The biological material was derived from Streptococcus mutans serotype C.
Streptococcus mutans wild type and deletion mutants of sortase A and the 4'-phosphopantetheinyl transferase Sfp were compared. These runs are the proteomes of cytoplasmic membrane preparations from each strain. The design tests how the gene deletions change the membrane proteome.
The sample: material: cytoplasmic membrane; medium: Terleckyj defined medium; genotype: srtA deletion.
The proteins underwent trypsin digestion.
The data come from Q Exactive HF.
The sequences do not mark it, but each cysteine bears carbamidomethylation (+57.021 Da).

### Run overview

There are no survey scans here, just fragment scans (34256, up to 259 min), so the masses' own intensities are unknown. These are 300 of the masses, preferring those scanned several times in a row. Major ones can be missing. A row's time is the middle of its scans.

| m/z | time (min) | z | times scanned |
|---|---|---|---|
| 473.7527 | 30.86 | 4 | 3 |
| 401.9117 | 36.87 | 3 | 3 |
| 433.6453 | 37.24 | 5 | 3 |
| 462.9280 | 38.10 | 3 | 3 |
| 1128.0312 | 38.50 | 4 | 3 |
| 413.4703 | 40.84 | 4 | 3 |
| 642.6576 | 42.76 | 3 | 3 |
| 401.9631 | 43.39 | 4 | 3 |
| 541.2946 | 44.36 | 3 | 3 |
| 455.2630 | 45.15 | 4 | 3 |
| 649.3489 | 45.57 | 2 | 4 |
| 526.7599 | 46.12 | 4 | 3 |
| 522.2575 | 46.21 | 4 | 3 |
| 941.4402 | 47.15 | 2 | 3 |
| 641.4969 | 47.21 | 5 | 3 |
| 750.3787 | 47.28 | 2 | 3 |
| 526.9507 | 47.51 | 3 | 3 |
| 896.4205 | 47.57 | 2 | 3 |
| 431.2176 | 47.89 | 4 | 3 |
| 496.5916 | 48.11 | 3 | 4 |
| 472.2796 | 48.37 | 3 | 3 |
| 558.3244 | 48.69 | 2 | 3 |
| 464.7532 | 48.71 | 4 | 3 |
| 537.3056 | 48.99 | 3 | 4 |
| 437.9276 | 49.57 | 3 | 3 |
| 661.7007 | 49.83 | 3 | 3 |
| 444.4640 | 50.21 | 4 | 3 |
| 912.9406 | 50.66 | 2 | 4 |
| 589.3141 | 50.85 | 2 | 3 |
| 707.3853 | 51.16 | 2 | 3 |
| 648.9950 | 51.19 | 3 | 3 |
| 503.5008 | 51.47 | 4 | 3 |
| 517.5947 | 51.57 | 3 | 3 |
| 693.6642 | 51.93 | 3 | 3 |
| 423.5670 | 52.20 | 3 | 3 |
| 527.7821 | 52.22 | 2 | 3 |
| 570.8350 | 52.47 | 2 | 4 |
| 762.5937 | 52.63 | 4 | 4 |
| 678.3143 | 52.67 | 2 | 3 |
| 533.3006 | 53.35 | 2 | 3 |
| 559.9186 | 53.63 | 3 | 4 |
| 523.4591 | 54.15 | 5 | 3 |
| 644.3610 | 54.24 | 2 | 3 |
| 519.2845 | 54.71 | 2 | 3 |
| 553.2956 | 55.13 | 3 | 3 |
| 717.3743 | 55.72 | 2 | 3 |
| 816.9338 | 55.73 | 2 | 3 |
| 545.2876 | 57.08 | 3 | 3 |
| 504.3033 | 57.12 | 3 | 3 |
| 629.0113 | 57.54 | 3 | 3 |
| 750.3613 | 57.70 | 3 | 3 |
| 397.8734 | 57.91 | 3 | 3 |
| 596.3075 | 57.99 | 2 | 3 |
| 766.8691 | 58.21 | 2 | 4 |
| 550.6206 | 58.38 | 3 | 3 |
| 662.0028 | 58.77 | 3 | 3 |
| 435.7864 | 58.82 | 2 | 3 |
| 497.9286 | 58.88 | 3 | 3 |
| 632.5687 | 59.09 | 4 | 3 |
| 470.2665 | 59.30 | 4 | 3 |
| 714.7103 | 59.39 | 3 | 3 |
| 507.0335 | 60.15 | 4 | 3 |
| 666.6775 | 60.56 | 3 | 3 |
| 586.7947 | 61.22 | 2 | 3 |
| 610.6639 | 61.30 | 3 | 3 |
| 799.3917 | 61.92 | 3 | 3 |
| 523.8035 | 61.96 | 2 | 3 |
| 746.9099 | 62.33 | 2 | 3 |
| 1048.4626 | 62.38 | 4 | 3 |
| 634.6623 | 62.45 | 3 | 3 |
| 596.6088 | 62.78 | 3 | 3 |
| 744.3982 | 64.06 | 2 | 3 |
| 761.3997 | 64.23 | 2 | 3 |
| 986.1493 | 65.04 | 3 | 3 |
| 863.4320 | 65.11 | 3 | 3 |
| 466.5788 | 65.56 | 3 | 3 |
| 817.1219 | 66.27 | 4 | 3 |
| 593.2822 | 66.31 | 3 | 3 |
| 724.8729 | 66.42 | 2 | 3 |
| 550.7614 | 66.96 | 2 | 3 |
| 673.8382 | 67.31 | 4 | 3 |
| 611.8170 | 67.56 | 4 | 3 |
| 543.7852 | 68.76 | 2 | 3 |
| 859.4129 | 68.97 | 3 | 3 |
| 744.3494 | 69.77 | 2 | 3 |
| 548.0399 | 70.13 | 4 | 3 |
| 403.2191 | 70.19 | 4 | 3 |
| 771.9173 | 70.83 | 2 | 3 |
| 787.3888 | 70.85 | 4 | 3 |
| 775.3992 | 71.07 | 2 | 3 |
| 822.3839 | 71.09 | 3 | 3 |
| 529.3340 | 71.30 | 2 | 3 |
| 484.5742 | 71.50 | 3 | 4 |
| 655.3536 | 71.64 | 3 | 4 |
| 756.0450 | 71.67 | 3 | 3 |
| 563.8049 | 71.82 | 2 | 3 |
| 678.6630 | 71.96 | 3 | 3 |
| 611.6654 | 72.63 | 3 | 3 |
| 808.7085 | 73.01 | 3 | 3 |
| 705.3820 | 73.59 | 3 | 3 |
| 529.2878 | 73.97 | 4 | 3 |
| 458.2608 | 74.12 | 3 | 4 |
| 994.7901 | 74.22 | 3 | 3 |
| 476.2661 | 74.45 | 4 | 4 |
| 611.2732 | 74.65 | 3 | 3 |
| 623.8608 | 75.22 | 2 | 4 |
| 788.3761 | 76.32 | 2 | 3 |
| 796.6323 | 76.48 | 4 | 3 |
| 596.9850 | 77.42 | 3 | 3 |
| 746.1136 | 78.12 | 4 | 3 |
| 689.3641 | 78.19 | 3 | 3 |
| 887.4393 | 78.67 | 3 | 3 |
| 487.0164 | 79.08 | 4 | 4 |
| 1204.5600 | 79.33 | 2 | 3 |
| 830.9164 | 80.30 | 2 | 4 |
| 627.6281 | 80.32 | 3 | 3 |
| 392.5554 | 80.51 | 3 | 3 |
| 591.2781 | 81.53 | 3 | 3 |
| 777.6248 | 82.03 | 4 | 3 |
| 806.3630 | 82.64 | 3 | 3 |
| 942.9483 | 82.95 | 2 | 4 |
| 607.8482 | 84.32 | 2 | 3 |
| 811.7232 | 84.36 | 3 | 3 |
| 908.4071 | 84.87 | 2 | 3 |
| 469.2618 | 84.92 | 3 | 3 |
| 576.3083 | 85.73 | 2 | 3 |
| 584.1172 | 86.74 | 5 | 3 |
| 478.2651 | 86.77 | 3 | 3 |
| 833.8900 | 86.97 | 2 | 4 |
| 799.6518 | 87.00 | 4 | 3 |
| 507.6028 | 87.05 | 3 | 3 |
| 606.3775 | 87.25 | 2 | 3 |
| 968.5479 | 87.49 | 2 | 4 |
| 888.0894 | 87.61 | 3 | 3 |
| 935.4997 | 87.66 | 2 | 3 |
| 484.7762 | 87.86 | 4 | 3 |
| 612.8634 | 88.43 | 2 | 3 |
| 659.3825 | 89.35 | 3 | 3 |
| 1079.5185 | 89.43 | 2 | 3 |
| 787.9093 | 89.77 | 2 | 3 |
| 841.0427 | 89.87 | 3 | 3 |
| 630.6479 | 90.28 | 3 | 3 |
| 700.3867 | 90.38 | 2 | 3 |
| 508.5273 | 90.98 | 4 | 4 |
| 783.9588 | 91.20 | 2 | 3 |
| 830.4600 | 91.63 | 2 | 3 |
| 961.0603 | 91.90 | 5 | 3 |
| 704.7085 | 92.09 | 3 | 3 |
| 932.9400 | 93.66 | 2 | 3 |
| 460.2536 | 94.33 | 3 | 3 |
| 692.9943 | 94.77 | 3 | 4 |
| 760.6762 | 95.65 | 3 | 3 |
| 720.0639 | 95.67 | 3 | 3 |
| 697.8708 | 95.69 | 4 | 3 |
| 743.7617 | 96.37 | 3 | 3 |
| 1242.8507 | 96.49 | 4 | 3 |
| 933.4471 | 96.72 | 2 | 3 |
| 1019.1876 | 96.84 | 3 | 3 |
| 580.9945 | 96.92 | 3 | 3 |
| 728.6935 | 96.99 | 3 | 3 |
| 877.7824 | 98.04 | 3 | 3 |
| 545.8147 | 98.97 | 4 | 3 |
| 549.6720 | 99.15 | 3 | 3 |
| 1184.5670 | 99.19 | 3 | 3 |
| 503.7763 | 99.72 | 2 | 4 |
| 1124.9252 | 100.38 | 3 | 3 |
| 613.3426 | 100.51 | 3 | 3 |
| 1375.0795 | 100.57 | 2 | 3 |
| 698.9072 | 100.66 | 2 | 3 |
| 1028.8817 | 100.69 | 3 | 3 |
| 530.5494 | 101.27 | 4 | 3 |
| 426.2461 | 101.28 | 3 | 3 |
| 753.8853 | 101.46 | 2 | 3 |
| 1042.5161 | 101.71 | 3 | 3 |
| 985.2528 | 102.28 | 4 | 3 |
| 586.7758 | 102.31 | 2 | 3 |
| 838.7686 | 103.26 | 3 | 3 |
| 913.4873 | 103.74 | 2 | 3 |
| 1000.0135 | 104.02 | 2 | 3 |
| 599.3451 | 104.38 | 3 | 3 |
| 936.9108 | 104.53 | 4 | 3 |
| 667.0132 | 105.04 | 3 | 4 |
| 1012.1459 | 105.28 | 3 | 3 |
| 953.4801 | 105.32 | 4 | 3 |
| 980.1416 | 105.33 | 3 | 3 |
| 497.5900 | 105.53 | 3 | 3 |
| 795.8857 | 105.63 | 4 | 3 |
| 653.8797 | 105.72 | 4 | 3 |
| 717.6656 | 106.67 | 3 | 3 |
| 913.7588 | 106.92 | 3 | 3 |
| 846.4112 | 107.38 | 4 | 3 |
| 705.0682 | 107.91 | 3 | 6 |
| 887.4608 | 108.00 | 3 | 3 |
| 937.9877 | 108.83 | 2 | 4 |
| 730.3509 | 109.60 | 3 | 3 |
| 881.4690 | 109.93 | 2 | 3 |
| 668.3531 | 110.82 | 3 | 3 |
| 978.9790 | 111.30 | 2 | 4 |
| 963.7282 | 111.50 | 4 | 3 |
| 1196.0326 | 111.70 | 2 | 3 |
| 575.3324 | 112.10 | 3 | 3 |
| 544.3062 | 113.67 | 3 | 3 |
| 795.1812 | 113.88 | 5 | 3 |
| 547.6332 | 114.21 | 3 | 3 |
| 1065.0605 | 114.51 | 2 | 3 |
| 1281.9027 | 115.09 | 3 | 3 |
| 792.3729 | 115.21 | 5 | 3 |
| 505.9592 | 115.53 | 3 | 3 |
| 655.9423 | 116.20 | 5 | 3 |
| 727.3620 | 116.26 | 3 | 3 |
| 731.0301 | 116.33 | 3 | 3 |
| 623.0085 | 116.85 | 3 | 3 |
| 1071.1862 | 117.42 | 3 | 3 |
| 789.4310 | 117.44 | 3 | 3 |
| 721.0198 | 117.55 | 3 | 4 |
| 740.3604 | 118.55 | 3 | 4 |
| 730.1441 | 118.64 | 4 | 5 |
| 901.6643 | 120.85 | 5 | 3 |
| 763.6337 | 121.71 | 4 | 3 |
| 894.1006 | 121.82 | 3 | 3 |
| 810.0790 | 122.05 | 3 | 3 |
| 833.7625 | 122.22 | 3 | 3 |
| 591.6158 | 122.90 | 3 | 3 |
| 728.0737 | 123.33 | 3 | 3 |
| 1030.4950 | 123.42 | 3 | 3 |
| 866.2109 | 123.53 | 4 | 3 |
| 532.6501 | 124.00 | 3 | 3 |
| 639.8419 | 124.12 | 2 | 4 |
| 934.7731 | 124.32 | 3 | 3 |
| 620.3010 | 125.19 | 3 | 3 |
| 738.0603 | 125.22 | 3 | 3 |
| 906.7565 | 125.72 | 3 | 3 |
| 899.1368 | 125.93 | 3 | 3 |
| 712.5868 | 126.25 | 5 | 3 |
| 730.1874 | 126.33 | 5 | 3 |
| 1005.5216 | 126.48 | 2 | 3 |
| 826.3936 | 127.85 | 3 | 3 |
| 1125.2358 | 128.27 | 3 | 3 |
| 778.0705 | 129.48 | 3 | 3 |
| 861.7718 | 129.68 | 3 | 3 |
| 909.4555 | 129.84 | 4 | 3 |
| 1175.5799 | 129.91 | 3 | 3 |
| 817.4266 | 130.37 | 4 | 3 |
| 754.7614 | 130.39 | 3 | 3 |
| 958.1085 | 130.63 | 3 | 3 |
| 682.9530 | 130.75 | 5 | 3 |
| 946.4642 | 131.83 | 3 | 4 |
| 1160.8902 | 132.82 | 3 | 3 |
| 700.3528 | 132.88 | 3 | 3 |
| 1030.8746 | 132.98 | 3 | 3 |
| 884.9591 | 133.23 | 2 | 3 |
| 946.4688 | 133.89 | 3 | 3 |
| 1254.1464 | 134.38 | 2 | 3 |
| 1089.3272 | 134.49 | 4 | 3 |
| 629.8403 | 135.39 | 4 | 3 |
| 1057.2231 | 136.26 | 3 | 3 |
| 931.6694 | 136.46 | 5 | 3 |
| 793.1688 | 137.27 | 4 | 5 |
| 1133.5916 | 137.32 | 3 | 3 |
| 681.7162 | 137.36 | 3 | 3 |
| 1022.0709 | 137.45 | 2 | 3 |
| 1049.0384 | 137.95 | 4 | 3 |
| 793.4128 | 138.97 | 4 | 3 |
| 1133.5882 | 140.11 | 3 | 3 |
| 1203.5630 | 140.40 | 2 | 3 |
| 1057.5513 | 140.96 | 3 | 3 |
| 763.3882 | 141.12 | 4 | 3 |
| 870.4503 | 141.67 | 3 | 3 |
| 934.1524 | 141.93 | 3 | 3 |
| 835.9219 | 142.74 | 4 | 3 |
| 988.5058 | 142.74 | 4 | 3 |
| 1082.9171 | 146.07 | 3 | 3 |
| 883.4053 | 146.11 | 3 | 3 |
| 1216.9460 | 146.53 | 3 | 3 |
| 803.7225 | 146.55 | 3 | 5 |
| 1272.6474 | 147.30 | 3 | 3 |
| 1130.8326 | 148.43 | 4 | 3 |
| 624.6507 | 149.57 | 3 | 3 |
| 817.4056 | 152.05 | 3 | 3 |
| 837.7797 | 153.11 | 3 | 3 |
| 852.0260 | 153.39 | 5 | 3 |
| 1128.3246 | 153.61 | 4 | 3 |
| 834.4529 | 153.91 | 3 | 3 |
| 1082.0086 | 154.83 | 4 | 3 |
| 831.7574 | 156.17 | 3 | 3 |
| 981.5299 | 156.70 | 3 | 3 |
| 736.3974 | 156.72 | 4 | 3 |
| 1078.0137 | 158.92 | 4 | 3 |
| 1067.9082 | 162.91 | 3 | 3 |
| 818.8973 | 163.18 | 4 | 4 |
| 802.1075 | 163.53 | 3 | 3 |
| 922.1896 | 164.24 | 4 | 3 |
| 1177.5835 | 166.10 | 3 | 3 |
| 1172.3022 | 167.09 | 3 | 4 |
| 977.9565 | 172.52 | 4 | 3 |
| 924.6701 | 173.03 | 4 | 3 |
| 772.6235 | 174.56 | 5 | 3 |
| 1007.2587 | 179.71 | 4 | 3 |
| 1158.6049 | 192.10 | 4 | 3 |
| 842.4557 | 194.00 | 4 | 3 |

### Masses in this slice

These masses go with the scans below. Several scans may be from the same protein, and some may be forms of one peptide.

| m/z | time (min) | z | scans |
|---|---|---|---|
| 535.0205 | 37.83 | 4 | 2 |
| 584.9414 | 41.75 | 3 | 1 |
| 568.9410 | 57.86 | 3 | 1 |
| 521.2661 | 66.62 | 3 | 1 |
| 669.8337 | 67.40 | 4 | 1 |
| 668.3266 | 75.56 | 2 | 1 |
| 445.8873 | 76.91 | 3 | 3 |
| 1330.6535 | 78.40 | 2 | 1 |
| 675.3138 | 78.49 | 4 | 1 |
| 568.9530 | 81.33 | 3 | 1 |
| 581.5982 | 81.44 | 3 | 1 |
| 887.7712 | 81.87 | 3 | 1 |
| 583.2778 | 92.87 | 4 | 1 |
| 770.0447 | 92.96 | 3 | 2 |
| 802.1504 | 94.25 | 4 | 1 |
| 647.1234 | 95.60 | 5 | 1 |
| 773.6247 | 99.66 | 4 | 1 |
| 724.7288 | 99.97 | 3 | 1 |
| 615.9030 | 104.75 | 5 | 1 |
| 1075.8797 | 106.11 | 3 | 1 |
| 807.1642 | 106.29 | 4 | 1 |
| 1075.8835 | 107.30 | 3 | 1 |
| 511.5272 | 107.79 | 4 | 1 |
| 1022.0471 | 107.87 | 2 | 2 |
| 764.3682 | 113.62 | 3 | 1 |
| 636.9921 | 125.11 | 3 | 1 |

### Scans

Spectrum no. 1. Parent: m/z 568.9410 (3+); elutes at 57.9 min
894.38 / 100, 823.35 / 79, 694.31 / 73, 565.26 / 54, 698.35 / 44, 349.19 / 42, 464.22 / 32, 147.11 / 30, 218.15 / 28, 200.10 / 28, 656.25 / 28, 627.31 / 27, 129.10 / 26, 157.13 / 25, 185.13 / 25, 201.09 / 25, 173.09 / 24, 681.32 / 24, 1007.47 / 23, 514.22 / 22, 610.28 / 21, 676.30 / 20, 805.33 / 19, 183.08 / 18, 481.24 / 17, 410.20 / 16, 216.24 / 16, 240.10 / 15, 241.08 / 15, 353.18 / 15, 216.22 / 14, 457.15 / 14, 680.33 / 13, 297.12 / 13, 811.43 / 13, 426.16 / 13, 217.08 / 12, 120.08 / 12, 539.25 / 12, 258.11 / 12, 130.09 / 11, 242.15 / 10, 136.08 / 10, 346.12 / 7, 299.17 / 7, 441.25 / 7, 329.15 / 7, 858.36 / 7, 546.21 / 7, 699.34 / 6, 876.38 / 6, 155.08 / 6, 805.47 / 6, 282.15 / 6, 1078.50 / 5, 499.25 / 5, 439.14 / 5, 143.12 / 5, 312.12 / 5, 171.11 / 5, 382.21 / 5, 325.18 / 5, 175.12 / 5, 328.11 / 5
Putative peptide: AQEQGLALAEETDMAK
Match confidence: secure
Labelled peaks:
129.10 → y1-18
130.09 → y1-17
143.12 → internal GL-28
147.11 → y1
157.13 → internal LA-28
171.11 → internal GL
173.09 → internal AE-28
183.08 → b2-17
185.13 → internal LA
200.10 → b2
201.09 → internal AE
217.08 → internal TD
218.15 → y2
240.10 → internal QE-18
242.15 → internal GLA
258.11 → internal QE
299.17 → internal QGL
312.12 → b3-17
328.11 → internal ETD-18
329.15 → b3
346.12 → internal ETD
349.19 → y3
464.22 → y4
514.22 → b5
565.26 → y5
610.28 → b6-17
627.31 → b6
676.30 → y6-18
680.33 → b7-18
681.32 → b7-17
694.31 → y6
698.35 → b7
805.33 → y7-18
811.43 → b8
823.35 → y7
876.38 → y8-18
894.38 → y8
1007.47 → y9
1078.50 → y10

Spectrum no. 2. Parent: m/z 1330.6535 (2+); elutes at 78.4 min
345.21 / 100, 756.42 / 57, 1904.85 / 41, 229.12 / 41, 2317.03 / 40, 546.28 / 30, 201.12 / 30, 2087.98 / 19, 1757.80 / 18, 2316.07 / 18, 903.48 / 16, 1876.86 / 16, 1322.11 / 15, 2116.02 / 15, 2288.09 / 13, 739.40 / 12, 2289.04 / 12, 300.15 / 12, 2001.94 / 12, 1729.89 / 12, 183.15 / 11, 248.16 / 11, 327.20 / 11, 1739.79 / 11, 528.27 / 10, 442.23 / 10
Putative peptide: EVVEAMCENTERPVIFPISNPTK
Match confidence: probable
Labelled peaks:
201.12 → a2
229.12 → b2
248.16 → y2
300.15 → internal VEA
327.20 → y3-18
345.21 → y3
442.23 → y4-17
528.27 → b5
546.28 → y5
739.40 → y7-17
756.42 → y7
903.48 → y8
1739.79 → b15-18
1757.80 → b15
2001.94 → b17
2116.02 → y18-17
2288.09 → a20
2316.07 → b20

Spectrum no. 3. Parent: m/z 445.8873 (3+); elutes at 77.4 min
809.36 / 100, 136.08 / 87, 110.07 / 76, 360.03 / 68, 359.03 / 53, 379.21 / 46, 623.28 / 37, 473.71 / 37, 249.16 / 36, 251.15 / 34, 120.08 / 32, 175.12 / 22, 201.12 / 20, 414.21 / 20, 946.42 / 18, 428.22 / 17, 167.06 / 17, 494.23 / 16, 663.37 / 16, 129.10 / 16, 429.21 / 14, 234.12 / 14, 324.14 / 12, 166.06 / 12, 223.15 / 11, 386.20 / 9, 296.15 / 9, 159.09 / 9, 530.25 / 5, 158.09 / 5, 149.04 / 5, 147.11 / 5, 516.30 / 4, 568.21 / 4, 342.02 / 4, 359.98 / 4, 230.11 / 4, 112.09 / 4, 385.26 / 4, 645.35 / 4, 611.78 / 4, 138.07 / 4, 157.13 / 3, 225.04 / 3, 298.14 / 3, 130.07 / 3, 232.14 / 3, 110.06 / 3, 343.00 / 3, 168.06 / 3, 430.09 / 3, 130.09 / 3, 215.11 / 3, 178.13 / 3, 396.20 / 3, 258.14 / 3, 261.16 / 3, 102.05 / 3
Putative peptide: LYLHWEDFGR
Match confidence: secure
Labelled peaks:
102.05 → imm E
110.07 → imm H
112.09 → imm R-17
120.08 → imm F
136.08 → imm Y
158.09 → y1-17
159.09 → imm W
175.12 → y1
215.11 → y2-17
223.15 → internal LH-28
232.14 → y2
249.16 → a2
251.15 → internal LH
296.15 → internal HW-28
324.14 → internal HW
379.21 → y3
414.21 → internal YLH
473.71 → y7^2+
494.23 → y4
530.25 → y8^2+
568.21 → internal HWED
611.78 → y9^2+
623.28 → y5
809.36 → y6
946.42 → y7

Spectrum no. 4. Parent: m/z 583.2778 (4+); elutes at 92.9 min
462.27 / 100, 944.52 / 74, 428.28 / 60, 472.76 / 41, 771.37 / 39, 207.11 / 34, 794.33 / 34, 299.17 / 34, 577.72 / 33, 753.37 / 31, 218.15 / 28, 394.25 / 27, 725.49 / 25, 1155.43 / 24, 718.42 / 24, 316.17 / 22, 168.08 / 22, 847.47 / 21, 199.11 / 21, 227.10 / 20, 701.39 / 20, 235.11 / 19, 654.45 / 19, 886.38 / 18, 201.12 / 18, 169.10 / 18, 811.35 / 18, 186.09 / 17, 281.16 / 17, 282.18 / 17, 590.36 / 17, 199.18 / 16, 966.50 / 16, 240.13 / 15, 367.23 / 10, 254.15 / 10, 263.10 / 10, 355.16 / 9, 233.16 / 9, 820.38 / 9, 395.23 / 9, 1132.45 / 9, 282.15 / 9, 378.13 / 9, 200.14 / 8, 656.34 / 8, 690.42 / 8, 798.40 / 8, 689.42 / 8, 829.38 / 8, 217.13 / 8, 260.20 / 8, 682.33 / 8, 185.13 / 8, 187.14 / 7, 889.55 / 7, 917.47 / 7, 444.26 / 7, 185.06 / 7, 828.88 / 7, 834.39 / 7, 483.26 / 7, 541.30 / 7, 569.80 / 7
Putative peptide: QGLLFDDMDDLTPEQKPFAK with a sodium ion in place of a proton (+21.982 Da); the site is not settled
Match confidence: probable
Labelled peaks:
168.08 → b2-18
186.09 → b2
199.11 → internal TP
200.14 → y2-18
201.12 → y2-17
218.15 → y2
227.10 → internal PE
235.11 → internal FD-28
263.10 → internal FD
281.16 → b3-18
282.15 → b3-17
299.17 → b3
316.17 → internal PFA
355.16 → internal PEQ
378.13 → internal FDD
394.25 → b4-18
395.23 → b4-17
444.26 → y4-18
462.27 → y4
472.76 → y8^2+
483.26 → internal PEQK
590.36 → y5
656.34 → b6-18
701.39 → y6-17
718.42 → y6
771.37 → y13^2+
828.88 → y14^2+
829.38 → y14^2+ isotope
847.47 → y7
944.52 → y8
1155.43 → b10-17

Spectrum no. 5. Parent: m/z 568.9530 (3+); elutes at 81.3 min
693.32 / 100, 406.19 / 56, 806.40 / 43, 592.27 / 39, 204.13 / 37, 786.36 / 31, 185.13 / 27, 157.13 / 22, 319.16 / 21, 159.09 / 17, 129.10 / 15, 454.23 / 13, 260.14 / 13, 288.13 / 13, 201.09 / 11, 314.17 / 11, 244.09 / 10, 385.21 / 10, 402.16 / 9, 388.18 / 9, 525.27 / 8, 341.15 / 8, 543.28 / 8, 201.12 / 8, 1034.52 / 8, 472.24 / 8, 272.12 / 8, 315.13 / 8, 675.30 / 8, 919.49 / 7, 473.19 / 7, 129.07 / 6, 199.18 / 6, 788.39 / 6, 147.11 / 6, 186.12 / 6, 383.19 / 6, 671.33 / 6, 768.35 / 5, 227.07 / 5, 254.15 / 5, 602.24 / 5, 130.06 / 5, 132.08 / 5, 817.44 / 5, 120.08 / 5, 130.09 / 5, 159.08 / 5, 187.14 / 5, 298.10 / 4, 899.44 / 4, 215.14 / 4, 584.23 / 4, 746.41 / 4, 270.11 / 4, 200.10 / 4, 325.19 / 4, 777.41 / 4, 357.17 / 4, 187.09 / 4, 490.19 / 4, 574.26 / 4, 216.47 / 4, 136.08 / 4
Putative peptide: LAEASAQDLITWSDGK
Match confidence: secure
Labelled peaks:
129.10 → y1-18
130.09 → y1-17
147.11 → y1
157.13 → a2
159.08 → internal AS
159.09 → imm W
185.13 → b2
186.12 → y2-18
187.14 → internal IT-28
200.10 → internal AQ
201.09 → internal AE
204.13 → y2
215.14 → internal IT
244.09 → internal QD
260.14 → internal TW-28
272.12 → internal AEA
288.13 → internal TW
314.17 → b3
315.13 → internal AQD
319.16 → y3
385.21 → b4
388.18 → y4-18
402.16 → internal SAQD
406.19 → y4
454.23 → b5-18
472.24 → b5
490.19 → internal TWSD
525.27 → b6-18
543.28 → b6
574.26 → y5-18
592.27 → y5
671.33 → b7
675.30 → y6-18
693.32 → y6
768.35 → b8-18
786.36 → b8
788.39 → y7-18
806.40 → y7
899.44 → b9
919.49 → y8
1034.52 → y9

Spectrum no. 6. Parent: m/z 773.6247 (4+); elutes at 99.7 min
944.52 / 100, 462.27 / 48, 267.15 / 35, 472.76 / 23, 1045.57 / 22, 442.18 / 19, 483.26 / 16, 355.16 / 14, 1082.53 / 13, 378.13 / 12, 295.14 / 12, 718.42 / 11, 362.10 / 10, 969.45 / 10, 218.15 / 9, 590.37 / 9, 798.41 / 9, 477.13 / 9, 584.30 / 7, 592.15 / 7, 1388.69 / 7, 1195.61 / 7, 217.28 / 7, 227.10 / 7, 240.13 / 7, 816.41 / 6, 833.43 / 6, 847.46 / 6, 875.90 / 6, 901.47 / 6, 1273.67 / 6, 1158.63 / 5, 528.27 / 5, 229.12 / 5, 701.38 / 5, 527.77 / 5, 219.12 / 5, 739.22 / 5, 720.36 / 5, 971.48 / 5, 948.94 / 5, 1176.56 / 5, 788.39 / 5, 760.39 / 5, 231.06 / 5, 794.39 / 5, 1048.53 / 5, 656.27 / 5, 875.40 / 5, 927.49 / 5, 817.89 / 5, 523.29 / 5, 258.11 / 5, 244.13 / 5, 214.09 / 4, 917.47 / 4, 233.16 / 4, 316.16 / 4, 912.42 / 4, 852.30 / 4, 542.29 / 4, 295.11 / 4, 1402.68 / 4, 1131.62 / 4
Against scan 4, the neutral mass is about 761.39 Da heavier. The peaks in common include scan 4's y2, y4, y5, y6, y7, y8 and y8^2+.
Putative peptide: FFM[Oxidation]VDKQGLLFDDMDDLTPEQKPFAK
Match confidence: secure
Labelled peaks:
218.15 → y2
227.10 → internal PE
229.12 → internal DL
231.06 → internal DD
244.13 → internal DK
258.11 → internal EQ
267.15 → a2
295.11 → internal FM[Oxidation]
295.14 → b2
316.16 → internal PFA
355.16 → internal PEQ
362.10 → internal DDM
378.13 → internal FDD
442.18 → b3
462.27 → y4
472.76 → y8^2+
477.13 → internal DDMD
483.26 → internal PEQK
523.29 → y9^2+
590.37 → y5
656.27 → b5
718.42 → y6
720.36 → b12-18^2+
760.39 → y13^2+
817.89 → y14^2+
847.46 → y7
875.40 → y15^2+
875.90 → y15^2+ isotope
912.42 → b7
927.49 → y8-17
944.52 → y8
948.94 → y16^2+
969.45 → b8
1045.57 → y9
1082.53 → b9
1131.62 → b10-64
1158.63 → y10
1195.61 → b10
1273.67 → y11
1388.69 → y12

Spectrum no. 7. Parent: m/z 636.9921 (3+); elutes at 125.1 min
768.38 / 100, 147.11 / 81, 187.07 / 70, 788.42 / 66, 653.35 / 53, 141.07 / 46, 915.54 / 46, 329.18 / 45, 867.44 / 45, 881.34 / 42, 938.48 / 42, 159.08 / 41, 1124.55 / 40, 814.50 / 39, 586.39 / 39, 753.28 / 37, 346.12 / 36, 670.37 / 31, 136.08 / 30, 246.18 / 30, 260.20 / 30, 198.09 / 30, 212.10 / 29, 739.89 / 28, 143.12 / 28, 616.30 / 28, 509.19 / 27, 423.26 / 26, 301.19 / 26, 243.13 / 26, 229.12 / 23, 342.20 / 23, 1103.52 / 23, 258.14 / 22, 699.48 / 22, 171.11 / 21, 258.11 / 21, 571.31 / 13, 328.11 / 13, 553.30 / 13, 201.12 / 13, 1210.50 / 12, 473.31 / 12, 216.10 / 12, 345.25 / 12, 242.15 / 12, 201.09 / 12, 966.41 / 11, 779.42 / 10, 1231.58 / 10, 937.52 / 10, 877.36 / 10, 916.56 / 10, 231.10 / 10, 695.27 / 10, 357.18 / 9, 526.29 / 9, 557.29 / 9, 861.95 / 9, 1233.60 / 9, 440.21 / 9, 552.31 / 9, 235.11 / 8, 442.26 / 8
Putative peptide: ADFPNADQLTDLLQVVK and a sodium ion in place of a proton (+21.982 Da), position not fixed by the fragments
Match confidence: probable
Labelled peaks:
147.11 → y1
159.08 → a2
187.07 → b2
246.18 → y2
342.20 → internal DLL
345.25 → y3
473.31 → y4
586.39 → y5
699.48 → y6
739.89 → y13^2+
753.28 → b7
779.42 → y14-18^2+
788.42 → y14^2+
814.50 → y7
861.95 → y15^2+
881.34 → b8
915.54 → y8
1210.50 → b11

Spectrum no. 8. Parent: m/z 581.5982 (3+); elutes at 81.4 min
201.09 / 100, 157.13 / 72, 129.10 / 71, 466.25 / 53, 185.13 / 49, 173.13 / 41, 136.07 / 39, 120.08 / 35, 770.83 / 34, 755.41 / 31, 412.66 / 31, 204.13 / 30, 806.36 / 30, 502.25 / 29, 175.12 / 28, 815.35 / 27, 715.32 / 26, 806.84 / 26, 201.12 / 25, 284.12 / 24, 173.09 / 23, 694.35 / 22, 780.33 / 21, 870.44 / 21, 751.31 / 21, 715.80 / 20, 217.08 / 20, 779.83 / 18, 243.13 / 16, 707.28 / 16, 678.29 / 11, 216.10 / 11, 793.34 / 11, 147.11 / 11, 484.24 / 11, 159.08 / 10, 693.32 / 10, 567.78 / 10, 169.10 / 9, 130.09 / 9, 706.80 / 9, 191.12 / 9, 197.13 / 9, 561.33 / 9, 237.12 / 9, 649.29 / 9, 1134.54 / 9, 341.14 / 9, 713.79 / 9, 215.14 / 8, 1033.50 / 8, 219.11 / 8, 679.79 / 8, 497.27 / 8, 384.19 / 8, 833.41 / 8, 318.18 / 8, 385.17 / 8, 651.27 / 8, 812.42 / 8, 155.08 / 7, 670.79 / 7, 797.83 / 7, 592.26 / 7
Compared with scan 5, this peptide measures about 37.94 Da heavier. The peaks in common include scan 5's b2, y1, y2, y5 and y6.
Putative peptide: LAEASAQDLITWSDGK plus a calcium ion in place of two protons (+37.947 Da), site not determined
Match confidence: probable
Labelled peaks:
129.10 → y1-18
130.09 → y1-17
147.11 → y1
157.13 → a2
185.13 → b2
204.13 → y2
592.26 → y5
670.79 → y12-18^2+
679.79 → y12^2+
693.32 → y6
706.80 → y13-17^2+
715.32 → y13^2+
770.83 → y14-18^2+
779.83 → y14^2+
780.33 → y14^2+ isotope
806.36 → y15-18^2+
806.84 → y15-17^2+
815.35 → y15^2+

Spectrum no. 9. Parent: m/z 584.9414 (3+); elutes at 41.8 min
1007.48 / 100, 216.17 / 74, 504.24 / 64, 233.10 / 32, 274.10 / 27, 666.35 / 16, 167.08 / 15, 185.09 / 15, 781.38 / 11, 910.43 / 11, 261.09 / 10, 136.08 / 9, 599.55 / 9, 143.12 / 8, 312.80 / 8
Putative peptide: EMVSEGLPEDEAYKR
Match confidence: probable
Labelled peaks:
136.08 → imm Y
233.10 → a2
261.09 → b2
274.10 → internal SEG
504.24 → y8^2+
666.35 → y5
781.38 → y6
910.43 → y7
1007.48 → y8

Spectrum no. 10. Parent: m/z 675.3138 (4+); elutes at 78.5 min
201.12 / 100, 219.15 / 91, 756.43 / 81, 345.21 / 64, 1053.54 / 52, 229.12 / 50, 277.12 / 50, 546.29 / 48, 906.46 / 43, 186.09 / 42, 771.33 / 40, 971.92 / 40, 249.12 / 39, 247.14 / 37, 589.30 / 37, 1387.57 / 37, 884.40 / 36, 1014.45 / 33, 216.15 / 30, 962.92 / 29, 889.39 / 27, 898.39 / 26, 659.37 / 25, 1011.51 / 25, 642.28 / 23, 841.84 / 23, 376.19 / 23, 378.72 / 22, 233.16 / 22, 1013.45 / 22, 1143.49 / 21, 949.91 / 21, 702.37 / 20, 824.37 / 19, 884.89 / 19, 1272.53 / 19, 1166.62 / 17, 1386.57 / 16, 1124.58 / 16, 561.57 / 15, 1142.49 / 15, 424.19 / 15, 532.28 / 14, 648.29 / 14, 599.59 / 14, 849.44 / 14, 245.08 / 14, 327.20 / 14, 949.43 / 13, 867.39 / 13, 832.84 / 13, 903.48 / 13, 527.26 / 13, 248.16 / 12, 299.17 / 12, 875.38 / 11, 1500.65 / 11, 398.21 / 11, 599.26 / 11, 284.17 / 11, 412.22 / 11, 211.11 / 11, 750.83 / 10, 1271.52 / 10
Putative peptide: EVVEAMCENTERPVIFPISNPTK with a calcium ion in place of two protons (+37.947 Da) (unlocalised)
Match confidence: uncertain
Labelled peaks:
201.12 → a2
211.11 → b2-18
229.12 → b2
248.16 → y2
327.20 → y3-18
345.21 → y3
378.72 → y7^2+
412.22 → internal PISN
546.29 → y5
659.37 → y6
756.43 → y7
832.84 → b14-18^2+
841.84 → b14^2+
889.39 → b15-18^2+
898.39 → b15^2+
903.48 → y8
962.92 → b16-18^2+
971.92 → b16^2+

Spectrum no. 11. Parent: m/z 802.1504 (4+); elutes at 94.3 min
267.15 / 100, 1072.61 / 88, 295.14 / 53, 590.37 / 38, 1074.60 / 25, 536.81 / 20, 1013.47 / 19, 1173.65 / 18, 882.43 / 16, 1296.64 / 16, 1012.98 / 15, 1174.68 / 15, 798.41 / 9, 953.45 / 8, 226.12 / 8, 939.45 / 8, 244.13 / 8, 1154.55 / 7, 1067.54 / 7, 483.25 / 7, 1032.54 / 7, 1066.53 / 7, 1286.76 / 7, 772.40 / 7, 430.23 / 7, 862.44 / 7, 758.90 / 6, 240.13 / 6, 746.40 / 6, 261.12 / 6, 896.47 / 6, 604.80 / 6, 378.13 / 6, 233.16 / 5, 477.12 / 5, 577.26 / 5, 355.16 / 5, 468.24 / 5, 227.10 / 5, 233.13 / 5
Putative peptide: FFMVDKQGLLFDDMDDLTPEQKPFAKK at M+2
Match confidence: probable
Labelled peaks:
227.10 → internal PE
244.13 → internal DK
267.15 → a2
295.14 → b2
355.16 → internal PEQ
378.13 → internal FDD
483.25 → internal PEQK
536.81 → y9^2+
590.37 → y5
758.90 → y13^2+
939.45 → y16^2+
953.45 → b8
1012.98 → y17^2+
1066.53 → b9
1067.54 → b9 isotope
1072.61 → y9
1173.65 → y10
1286.76 → y11

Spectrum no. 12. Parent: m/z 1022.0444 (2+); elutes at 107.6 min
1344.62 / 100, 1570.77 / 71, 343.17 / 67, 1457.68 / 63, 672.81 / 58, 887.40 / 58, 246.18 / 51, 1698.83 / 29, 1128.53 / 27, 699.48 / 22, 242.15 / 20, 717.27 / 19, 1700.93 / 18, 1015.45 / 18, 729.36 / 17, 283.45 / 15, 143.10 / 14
Against scan 7, this peptide measures about 134.12 Da heavier. Recurring here: that scan's y2 and y6. Shifted by that mass: that scan's b7 to 887.40 (b8 here), b8 to 1015.45 (b9 here), b11 to 1344.62 (b12 here).
Putative peptide: RADFPNADQLTDLLQVVK
Match confidence: secure
Labelled peaks:
242.15 → internal QL
246.18 → y2
343.17 → b3
672.81 → b12^2+
699.48 → y6
729.36 → b13^2+
887.40 → b8
1015.45 → b9
1128.53 → b10
1344.62 → b12
1457.68 → b13
1570.77 → b14
1698.83 → b15
1700.93 → y15

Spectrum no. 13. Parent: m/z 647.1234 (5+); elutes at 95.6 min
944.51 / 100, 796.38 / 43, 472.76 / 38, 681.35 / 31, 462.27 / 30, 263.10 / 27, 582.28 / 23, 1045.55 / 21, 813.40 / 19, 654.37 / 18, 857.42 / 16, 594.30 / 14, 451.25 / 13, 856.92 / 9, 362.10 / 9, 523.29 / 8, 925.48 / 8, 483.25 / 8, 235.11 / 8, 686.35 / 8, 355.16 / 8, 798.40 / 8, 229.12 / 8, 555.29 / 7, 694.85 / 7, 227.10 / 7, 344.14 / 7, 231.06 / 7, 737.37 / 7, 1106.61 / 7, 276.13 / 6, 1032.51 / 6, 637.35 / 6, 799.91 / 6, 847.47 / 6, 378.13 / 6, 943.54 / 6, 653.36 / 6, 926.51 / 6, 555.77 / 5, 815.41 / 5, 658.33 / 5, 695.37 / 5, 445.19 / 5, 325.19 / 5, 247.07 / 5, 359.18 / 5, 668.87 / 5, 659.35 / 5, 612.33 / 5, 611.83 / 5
Relative to scan 6, the neutral mass is about 140.11 Da heavier. Shared peaks include that scan's y4, y7, y8, y8^2+, y9 and y9^2+. Shifted by that mass: that scan's b3 to 582.28 (b4 here), b5 to 796.38 (b6 here).
Putative peptide: RFFMVDKQGLLFDDMDDLTPEQKPFAK
Match confidence: secure
Labelled peaks:
227.10 → internal PE
229.12 → internal DL
231.06 → internal DD
235.11 → internal FD-28
247.07 → internal DM
263.10 → internal FD
344.14 → internal DDL
355.16 → internal PEQ
362.10 → internal DDM
378.13 → internal FDD
445.19 → internal DDLT
451.25 → b3
462.27 → y4
472.76 → y8^2+
483.25 → internal PEQK
523.29 → y9^2+
555.29 → b9^2+
582.28 → b4
611.83 → b10^2+
612.33 → b10^2+ isotope
637.35 → y11^2+
653.36 → a5
659.35 → b11-18^2+
681.35 → b5
686.35 → y12-17^2+
694.85 → y12^2+
796.38 → b6
847.47 → y7
856.92 → b14^2+
857.42 → b14^2+ isotope
926.51 → y8-18
944.51 → y8
1045.55 → y9

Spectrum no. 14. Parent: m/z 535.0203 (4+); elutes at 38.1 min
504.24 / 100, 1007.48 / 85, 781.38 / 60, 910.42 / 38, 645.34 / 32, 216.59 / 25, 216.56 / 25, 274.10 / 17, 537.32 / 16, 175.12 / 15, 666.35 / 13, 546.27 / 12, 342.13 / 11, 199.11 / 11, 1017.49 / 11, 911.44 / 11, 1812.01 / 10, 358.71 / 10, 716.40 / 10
Against scan 9, this peptide measures about 384.25 Da heavier. Shared peaks include that scan's y5, y6, y7, y8 and y8^2+. Moved by the same mass: scan 9's b2 to 645.34 (b5 here).
Putative peptide: VLREM[Oxidation]VSEGLPEDEAYKR
Match confidence: probable
Labelled peaks:
175.12 → y1
274.10 → internal SEG
504.24 → y8^2+
537.32 → y4
546.27 → internal LREM[Oxidation]
645.34 → b5
666.35 → y5
781.38 → y6
910.42 → y7
1007.48 → y8
1017.49 → b9

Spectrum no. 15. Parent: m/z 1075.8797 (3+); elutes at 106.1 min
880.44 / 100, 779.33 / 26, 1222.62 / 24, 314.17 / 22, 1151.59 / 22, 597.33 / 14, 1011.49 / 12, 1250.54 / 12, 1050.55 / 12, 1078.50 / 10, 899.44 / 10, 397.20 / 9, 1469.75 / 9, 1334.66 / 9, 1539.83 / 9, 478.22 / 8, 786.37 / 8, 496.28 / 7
Compared with scan 5, the neutral mass is about 1520.78 Da heavier. Shared peaks include scan 5's b3, b8 and b9.
Putative peptide: LAEASAQDLITWSDGKAFVATGIPADTVSYK
Match confidence: probable
Labelled peaks:
314.17 → b3
397.20 → y3
496.28 → y4
597.33 → y5
786.37 → b8
880.44 → y8
899.44 → b9
1050.55 → y10
1151.59 → y11
1222.62 → y12
1539.83 → y15

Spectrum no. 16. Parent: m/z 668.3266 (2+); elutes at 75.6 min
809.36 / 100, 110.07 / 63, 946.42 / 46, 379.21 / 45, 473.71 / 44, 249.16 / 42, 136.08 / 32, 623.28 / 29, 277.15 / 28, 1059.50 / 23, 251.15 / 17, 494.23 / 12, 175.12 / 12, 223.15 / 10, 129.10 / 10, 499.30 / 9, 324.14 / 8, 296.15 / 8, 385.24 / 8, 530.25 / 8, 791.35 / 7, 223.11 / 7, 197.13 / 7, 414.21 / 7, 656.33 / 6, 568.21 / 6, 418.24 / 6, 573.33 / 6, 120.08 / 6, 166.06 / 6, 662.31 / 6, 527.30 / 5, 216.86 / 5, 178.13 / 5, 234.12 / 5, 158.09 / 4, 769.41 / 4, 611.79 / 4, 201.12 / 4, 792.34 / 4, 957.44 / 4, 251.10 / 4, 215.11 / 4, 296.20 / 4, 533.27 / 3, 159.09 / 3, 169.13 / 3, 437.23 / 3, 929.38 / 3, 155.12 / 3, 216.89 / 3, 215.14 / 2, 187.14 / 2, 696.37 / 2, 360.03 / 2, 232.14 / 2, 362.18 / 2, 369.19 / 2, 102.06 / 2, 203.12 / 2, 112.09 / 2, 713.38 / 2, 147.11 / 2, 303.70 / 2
Same neutral mass as scan 3, in a different charge state, but 2 min earlier. Recurring here: that scan's y3, y4, y5, y6, y7, y7^2+, y8^2+ and y9^2+.
Putative peptide: LYLHWEDFGR
Match confidence: secure
Labelled peaks:
102.06 → imm E
110.07 → imm H
112.09 → imm R-17
120.08 → imm F
136.08 → imm Y
158.09 → y1-17
159.09 → imm W
175.12 → y1
215.11 → y2-17
223.15 → internal LH-28
232.14 → y2
249.16 → a2
251.15 → internal LH
277.15 → b2
296.15 → internal HW-28
324.14 → internal HW
362.18 → y3-17
379.21 → y3
414.21 → internal YLH
437.23 → internal LHW
473.71 → y7^2+
494.23 → y4
499.30 → a4
527.30 → b4
530.25 → y8^2+
568.21 → internal HWED
611.79 → y9^2+
623.28 → y5
713.38 → b5
791.35 → y6-18
809.36 → y6
946.42 → y7
957.44 → b7
1059.50 → y8
Probably mixed in: NPKGEAVITEVKGQVTDIEEDAATR [z=4] - y4 418.24, y5 533.27, y6 662.31, b7 696.37

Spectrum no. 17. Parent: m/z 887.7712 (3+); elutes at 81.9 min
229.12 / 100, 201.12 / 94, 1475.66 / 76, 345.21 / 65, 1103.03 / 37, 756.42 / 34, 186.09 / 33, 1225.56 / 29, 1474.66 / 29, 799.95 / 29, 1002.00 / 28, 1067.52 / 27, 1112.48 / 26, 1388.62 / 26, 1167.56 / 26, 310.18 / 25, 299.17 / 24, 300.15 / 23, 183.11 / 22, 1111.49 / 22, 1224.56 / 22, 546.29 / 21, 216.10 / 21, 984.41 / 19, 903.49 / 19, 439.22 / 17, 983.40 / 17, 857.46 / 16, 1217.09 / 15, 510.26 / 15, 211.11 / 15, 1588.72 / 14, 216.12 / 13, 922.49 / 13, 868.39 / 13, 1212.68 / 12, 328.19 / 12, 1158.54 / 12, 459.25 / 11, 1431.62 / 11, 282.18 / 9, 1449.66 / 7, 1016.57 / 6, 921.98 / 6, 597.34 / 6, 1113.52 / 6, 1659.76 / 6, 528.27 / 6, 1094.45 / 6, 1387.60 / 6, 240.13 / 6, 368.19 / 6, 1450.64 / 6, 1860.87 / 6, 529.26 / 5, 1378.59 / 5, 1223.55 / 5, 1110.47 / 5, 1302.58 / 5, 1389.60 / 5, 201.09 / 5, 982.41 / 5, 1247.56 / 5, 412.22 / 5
Relative to scan 2, the neutral mass is about 1.00 Da heavier. Recurring here: scan 2's b2, b5, y3, y5, y7 and y8.
Putative peptide: EVVEAMCEN[Deamidated]TERPVIFPISNPTK
Match confidence: secure
Labelled peaks:
201.12 → a2
211.11 → b2-18
229.12 → b2
300.15 → internal VEA
310.18 → b3-18
328.19 → b3
345.21 → y3
412.22 → internal PISN
439.22 → b4-18
459.25 → y4
510.26 → b5-18
528.27 → b5
529.26 → y5-17
546.29 → y5
756.42 → y7
799.95 → y14^2+
857.46 → y15^2+
903.49 → y8
921.98 → y16^2+
922.49 → y16^2+ isotope
1002.00 → y17^2+
1016.57 → y9
1067.52 → y18^2+
1103.03 → y19^2+
1158.54 → y20-18^2+
1167.56 → y20^2+
1212.68 → y11
1217.09 → y21^2+

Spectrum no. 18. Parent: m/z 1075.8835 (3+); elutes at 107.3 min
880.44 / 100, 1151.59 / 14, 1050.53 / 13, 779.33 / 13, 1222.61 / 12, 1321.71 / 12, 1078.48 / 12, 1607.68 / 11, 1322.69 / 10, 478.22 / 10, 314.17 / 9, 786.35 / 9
Same precursor as scan 15. Shared peaks include that scan's b3, y8, y10, y11 and y12.
Putative peptide: LAEASAQDLITWSDGKAFVATGIPADTVSYK
Match confidence: uncertain
Labelled peaks:
314.17 → b3
786.35 → b8
880.44 → y8
1050.53 → y10
1151.59 → y11
1222.61 → y12
1321.71 → y13

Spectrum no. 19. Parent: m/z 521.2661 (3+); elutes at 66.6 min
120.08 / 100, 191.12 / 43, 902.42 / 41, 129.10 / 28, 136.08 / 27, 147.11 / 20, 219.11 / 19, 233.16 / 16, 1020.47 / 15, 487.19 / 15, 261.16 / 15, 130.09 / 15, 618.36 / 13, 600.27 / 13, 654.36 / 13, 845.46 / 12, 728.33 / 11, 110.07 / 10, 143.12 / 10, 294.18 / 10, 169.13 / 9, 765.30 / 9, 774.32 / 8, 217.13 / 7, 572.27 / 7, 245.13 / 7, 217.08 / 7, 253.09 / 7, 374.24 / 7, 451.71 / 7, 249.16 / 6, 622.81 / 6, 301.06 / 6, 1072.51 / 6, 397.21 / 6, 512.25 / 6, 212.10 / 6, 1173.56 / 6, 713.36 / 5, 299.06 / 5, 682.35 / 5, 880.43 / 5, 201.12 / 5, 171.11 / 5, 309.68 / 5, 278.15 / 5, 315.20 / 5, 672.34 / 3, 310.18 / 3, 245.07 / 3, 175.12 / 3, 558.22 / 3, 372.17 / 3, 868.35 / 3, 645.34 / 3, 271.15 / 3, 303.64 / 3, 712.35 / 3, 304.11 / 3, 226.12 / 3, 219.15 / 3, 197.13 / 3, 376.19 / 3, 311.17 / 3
Putative peptide: no confident match

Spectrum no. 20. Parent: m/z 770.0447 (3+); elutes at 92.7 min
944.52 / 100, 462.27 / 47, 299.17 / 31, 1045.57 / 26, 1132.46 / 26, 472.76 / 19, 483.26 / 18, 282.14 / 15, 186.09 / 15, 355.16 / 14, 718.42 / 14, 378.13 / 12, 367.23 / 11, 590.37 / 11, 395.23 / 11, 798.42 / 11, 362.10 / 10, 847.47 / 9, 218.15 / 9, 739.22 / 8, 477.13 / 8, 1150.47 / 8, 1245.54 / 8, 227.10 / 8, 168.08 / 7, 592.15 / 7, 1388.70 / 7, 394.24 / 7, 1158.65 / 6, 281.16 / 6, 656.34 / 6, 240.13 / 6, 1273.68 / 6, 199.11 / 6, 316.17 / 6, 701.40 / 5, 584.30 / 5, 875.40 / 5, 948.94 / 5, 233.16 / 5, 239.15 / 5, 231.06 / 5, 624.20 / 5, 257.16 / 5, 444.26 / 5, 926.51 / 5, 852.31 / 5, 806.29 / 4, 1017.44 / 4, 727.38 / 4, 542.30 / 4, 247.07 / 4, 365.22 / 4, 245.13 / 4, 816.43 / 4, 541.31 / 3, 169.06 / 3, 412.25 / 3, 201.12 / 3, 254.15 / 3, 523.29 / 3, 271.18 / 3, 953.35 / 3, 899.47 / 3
Relative to scan 4, the neutral mass is about 21.97 Da lighter. The peaks in common include that scan's b3, y2, y4, y5, y6, y7, y8 and y8^2+.
Putative peptide: QGLLFDDMDDLTPEQKPFAK
Match confidence: secure
Labelled peaks:
168.08 → b2-18
169.06 → b2-17
186.09 → b2
199.11 → internal TP
201.12 → y2-17
218.15 → y2
227.10 → internal PE
231.06 → internal DD
245.13 → internal PF
247.07 → internal DM
257.16 → internal QK
271.18 → a3
281.16 → b3-18
282.14 → b3-17
299.17 → b3
316.17 → internal PFA
355.16 → internal PEQ
362.10 → internal DDM
365.22 → y3
378.13 → internal FDD
394.24 → b4-18
395.23 → b4-17
412.25 → b4
444.26 → y4-18
462.27 → y4
472.76 → y8^2+
477.13 → internal DDMD
483.26 → internal PEQK
523.29 → y9^2+
541.31 → b5-18
590.37 → y5
656.34 → b6-18
701.40 → y6-17
718.42 → y6
727.38 → internal PEQKPF
847.47 → y7
875.40 → y15^2+
926.51 → y8-18
944.52 → y8
948.94 → y16^2+
1017.44 → b9-18
1045.57 → y9
1132.46 → b10-18
1150.47 → b10
1158.65 → y10
1245.54 → b11-18
1273.68 → y11
1388.70 → y12

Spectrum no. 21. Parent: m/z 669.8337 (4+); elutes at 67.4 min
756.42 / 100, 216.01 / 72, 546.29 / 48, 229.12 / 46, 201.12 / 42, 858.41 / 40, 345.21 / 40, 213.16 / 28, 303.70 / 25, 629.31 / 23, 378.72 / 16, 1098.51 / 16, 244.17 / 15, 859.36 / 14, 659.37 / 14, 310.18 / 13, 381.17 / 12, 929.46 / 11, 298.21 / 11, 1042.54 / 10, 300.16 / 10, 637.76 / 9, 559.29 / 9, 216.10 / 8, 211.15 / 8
Against scan 2, the neutral mass is about 16.01 Da heavier. The peaks in common include scan 2's b2, y3, y5 and y7.
Putative peptide: EVVEAM[Oxidation]CENTERPVIFPISNPTK
Match confidence: uncertain
Labelled peaks:
201.12 → a2
211.15 → internal PI
213.16 → internal VI
216.10 → internal NT
229.12 → b2
300.16 → internal VEA
310.18 → b3-18
345.21 → y3
378.72 → y7^2+
546.29 → y5
659.37 → y6
756.42 → y7

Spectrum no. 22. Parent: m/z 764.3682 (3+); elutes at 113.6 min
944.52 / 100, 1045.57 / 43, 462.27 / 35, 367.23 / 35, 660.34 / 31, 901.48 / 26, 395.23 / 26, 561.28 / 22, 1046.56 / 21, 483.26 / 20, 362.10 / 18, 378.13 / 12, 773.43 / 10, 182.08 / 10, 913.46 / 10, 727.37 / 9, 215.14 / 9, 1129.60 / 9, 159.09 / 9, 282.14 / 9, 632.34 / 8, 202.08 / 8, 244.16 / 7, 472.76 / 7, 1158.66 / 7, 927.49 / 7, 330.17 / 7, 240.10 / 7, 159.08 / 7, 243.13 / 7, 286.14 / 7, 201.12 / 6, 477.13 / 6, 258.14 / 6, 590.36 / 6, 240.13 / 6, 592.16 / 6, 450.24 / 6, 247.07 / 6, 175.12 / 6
Relative to scan 20, this peptide measures about 17.03 Da lighter. Shared peaks include that scan's y4, y5, y8, y8^2+, y9 and y10. Shifted by that mass: scan 20's b3 to 282.14, b4 to 395.23.
Putative peptide: [Gln->pyro-Glu]-QGLLFDDMDDLTPEQKPFAK
Match confidence: probable
Labelled peaks:
201.12 → y2-17
215.14 → internal LT
247.07 → internal DM
282.14 → b3
362.10 → internal DDM
367.23 → a4
378.13 → internal FDD
395.23 → b4
462.27 → y4
472.76 → y8^2+
477.13 → internal DDMD
590.36 → y5
727.37 → internal PEQKPF
927.49 → y8-17
944.52 → y8
1045.57 → y9
1158.66 → y10
Probably mixed in: RFEQVLQIFSQAEVLHGDGTSPILLEK [z=4] - b4 561.28, b5 660.34, b6 773.43, b7 901.48

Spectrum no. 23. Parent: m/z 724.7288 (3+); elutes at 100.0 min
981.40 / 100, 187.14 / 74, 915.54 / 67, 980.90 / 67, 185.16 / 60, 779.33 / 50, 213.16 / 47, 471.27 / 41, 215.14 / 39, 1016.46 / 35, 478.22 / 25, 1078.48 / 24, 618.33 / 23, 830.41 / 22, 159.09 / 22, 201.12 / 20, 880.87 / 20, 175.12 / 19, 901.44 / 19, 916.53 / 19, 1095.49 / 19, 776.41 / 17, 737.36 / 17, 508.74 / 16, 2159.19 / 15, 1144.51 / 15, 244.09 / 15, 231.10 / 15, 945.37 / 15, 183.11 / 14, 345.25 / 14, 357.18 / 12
Compared with scan 7, this peptide measures about 263.21 Da heavier. The peaks in common include scan 7's y3 and y8. Shifted by that mass: that scan's b7 to 1016.46 (b9 here).
Putative peptide: KRADFPN[Deamidated]ADQLTDLLQVVK
Match confidence: probable
Labelled peaks:
345.25 → y3
357.18 → internal DQL
471.27 → b4
508.74 → b9^2+
618.33 → b5
737.36 → b13^2+
830.41 → b7
901.44 → b8
915.54 → y8
1016.46 → b9

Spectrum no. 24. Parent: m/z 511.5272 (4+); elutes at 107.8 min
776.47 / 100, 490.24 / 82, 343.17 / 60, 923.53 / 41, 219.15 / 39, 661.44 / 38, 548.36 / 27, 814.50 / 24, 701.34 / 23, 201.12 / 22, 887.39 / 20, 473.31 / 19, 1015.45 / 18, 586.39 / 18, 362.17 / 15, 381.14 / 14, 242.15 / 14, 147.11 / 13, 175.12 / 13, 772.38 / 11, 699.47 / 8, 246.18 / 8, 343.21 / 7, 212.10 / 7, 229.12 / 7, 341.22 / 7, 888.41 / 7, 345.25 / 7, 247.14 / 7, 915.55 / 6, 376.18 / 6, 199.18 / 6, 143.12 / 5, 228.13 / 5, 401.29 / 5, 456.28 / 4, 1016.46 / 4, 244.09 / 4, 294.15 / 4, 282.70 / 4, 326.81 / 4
Same neutral mass as scan 12, at another charge and at about the same time. Shared peaks include that scan's b3, b8, b9, y2 and y6.
Putative peptide: RADFPNADQLTDLLQVVK
Match confidence: secure
Labelled peaks:
147.11 → y1
201.12 → internal DL-28
212.10 → internal PN
228.13 → internal QV
229.12 → internal DL
242.15 → internal QL
244.09 → internal DQ
246.18 → y2
294.15 → b5^2+
341.22 → internal LQV
343.17 → b3
345.25 → y3
456.28 → y4-17
473.31 → y4
490.24 → b4
586.39 → y5
699.47 → y6
701.34 → b6
772.38 → b7
814.50 → y7
887.39 → b8
915.55 → y8
1015.45 → b9
Probably mixed in: VFDLFLLR [z=2] - y1 175.12, b2 247.14, b3 362.17, y5 661.44, y6 776.47, y7 923.53

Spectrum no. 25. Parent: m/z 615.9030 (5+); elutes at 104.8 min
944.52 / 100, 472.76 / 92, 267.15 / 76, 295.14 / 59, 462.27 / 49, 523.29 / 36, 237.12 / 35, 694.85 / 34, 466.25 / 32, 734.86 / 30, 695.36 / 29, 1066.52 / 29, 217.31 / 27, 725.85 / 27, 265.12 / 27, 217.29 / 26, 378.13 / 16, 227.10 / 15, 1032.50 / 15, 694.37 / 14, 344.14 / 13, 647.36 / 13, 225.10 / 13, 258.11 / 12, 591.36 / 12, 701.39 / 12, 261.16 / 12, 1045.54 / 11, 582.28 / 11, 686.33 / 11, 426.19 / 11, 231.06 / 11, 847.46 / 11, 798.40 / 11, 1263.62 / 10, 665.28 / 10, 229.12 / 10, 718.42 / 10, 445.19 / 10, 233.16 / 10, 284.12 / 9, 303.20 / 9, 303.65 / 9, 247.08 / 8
Compared with scan 6, this peptide measures about 15.99 Da lighter. Recurring here: scan 6's b2, y4, y6, y7, y8, y8^2+ and y9^2+. Shifted by that mass: that scan's b3 to 426.19, b9 to 1066.52.
Putative peptide: FFMVDKQGLLFDDMDDLTPEQKPFAK
Match confidence: probable
Labelled peaks:
227.10 → internal PE
229.12 → internal DL
231.06 → internal DD
233.16 → internal LF-28
247.08 → internal DM
258.11 → internal EQ
261.16 → internal LF
267.15 → a2
295.14 → b2
344.14 → internal DDL
378.13 → internal FDD
426.19 → b3
445.19 → internal DDLT
462.27 → y4
472.76 → y8^2+
523.29 → y9^2+
686.33 → y12-17^2+
694.85 → y12^2+
701.39 → y6-17
718.42 → y6
847.46 → y7
944.52 → y8
1066.52 → b9

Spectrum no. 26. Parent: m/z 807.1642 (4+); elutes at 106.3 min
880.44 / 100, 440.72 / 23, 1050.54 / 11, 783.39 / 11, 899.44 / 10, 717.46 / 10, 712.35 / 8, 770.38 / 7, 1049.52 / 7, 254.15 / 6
The same neutral mass as scan 15, at another charge and at about the same time. The peaks in common include that scan's b9, y8 and y10.
Putative peptide: LAEASAQDLITWSDGKAFVATGIPADTVSYK
Match confidence: uncertain
Labelled peaks:
440.72 → y8^2+
712.35 → y6
783.39 → y7
880.44 → y8
899.44 → b9
1050.54 → y10

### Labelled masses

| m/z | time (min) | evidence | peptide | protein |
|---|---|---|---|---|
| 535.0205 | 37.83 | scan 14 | VLREM[Oxidation]VSEGLPEDEAYKR | Malolactic enzyme (A0AAX1K1Q5) |
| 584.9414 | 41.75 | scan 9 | EMVSEGLPEDEAYKR | Malolactic enzyme (A0AAX1K1Q5) |
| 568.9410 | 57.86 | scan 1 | AQEQGLALAEETDMAK | Malolactic enzyme (A0AAX1K1Q5) |
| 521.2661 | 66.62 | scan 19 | unlabelled | - |
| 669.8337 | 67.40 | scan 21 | EVVEAM[Oxidation]CENTERPVIFPISNPTK (uncertain) | Malolactic enzyme (A0AAX1K1Q5), if the peptide is right |
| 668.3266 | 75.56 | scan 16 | LYLHWEDFGR | Malolactic enzyme (A0AAX1K1Q5) |
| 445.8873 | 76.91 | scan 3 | LYLHWEDFGR | Malolactic enzyme (A0AAX1K1Q5) |
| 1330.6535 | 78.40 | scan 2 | EVVEAMCENTERPVIFPISNPTK | Malolactic enzyme (A0AAX1K1Q5) |
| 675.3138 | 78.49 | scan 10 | EVVEAMCENTERPVIFPISNPTK and a calcium ion in place of two protons (+37.947 Da), position not fixed by the fragments (only a guess) | Malolactic enzyme (A0AAX1K1Q5), if the peptide is right |
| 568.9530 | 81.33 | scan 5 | LAEASAQDLITWSDGK | Malolactic enzyme (A0AAX1K1Q5) |
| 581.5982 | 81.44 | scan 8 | LAEASAQDLITWSDGK plus a calcium ion in place of two protons (+37.947 Da), site not determined | Malolactic enzyme (A0AAX1K1Q5) |
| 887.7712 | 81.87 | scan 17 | EVVEAMCEN[Deamidated]TERPVIFPISNPTK | Malolactic enzyme (A0AAX1K1Q5) |
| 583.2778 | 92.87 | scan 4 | QGLLFDDMDDLTPEQKPFAK with a sodium ion in place of a proton (+21.982 Da) (unlocalised) | Malolactic enzyme (A0AAX1K1Q5) |
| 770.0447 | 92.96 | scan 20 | QGLLFDDMDDLTPEQKPFAK | Malolactic enzyme (A0AAX1K1Q5) |
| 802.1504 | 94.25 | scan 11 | FFMVDKQGLLFDDMDDLTPEQKPFAKK at M+2 | Malolactic enzyme (A0AAX1K1Q5) |
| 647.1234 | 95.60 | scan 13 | RFFMVDKQGLLFDDMDDLTPEQKPFAK | Malolactic enzyme (A0AAX1K1Q5) |
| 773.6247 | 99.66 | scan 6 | FFM[Oxidation]VDKQGLLFDDMDDLTPEQKPFAK | Malolactic enzyme (A0AAX1K1Q5) |
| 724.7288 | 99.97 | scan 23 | KRADFPN[Deamidated]ADQLTDLLQVVK | Malolactic enzyme (A0AAX1K1Q5) |
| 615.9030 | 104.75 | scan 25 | FFMVDKQGLLFDDMDDLTPEQKPFAK | Malolactic enzyme (A0AAX1K1Q5) |
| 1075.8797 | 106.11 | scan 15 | LAEASAQDLITWSDGKAFVATGIPADTVSYK | Malolactic enzyme (A0AAX1K1Q5) |
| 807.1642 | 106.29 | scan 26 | LAEASAQDLITWSDGKAFVATGIPADTVSYK (uncertain) | Malolactic enzyme (A0AAX1K1Q5), if the peptide is right |
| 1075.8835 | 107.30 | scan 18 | LAEASAQDLITWSDGKAFVATGIPADTVSYK (uncertain) | Malolactic enzyme (A0AAX1K1Q5), if the peptide is right |
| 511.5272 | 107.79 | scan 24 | RADFPNADQLTDLLQVVK | Malolactic enzyme (A0AAX1K1Q5) |
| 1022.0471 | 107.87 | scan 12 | RADFPNADQLTDLLQVVK | Malolactic enzyme (A0AAX1K1Q5) |
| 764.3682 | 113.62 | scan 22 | [Gln->pyro-Glu]-QGLLFDDMDDLTPEQKPFAK | Malolactic enzyme (A0AAX1K1Q5) |
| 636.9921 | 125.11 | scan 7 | ADFPNADQLTDLLQVVK with a sodium ion in place of a proton (+21.982 Da); the site is not settled | Malolactic enzyme (A0AAX1K1Q5) |

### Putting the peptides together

- Scans 1, 2, 3, 4, 5, 6, 7, 8, 9, 11, 12, 13, 14, 15, 16, 17, 20, 22, 23, 24 and 25: 14 peptides of Malolactic enzyme (IGS65_008360, A0AAX1K1Q5). These scans cover residues 229-238, 302-364, 384-437 and 514-529 of its 540 residues. Scans 10, 18, 21 and 26 may belong here too.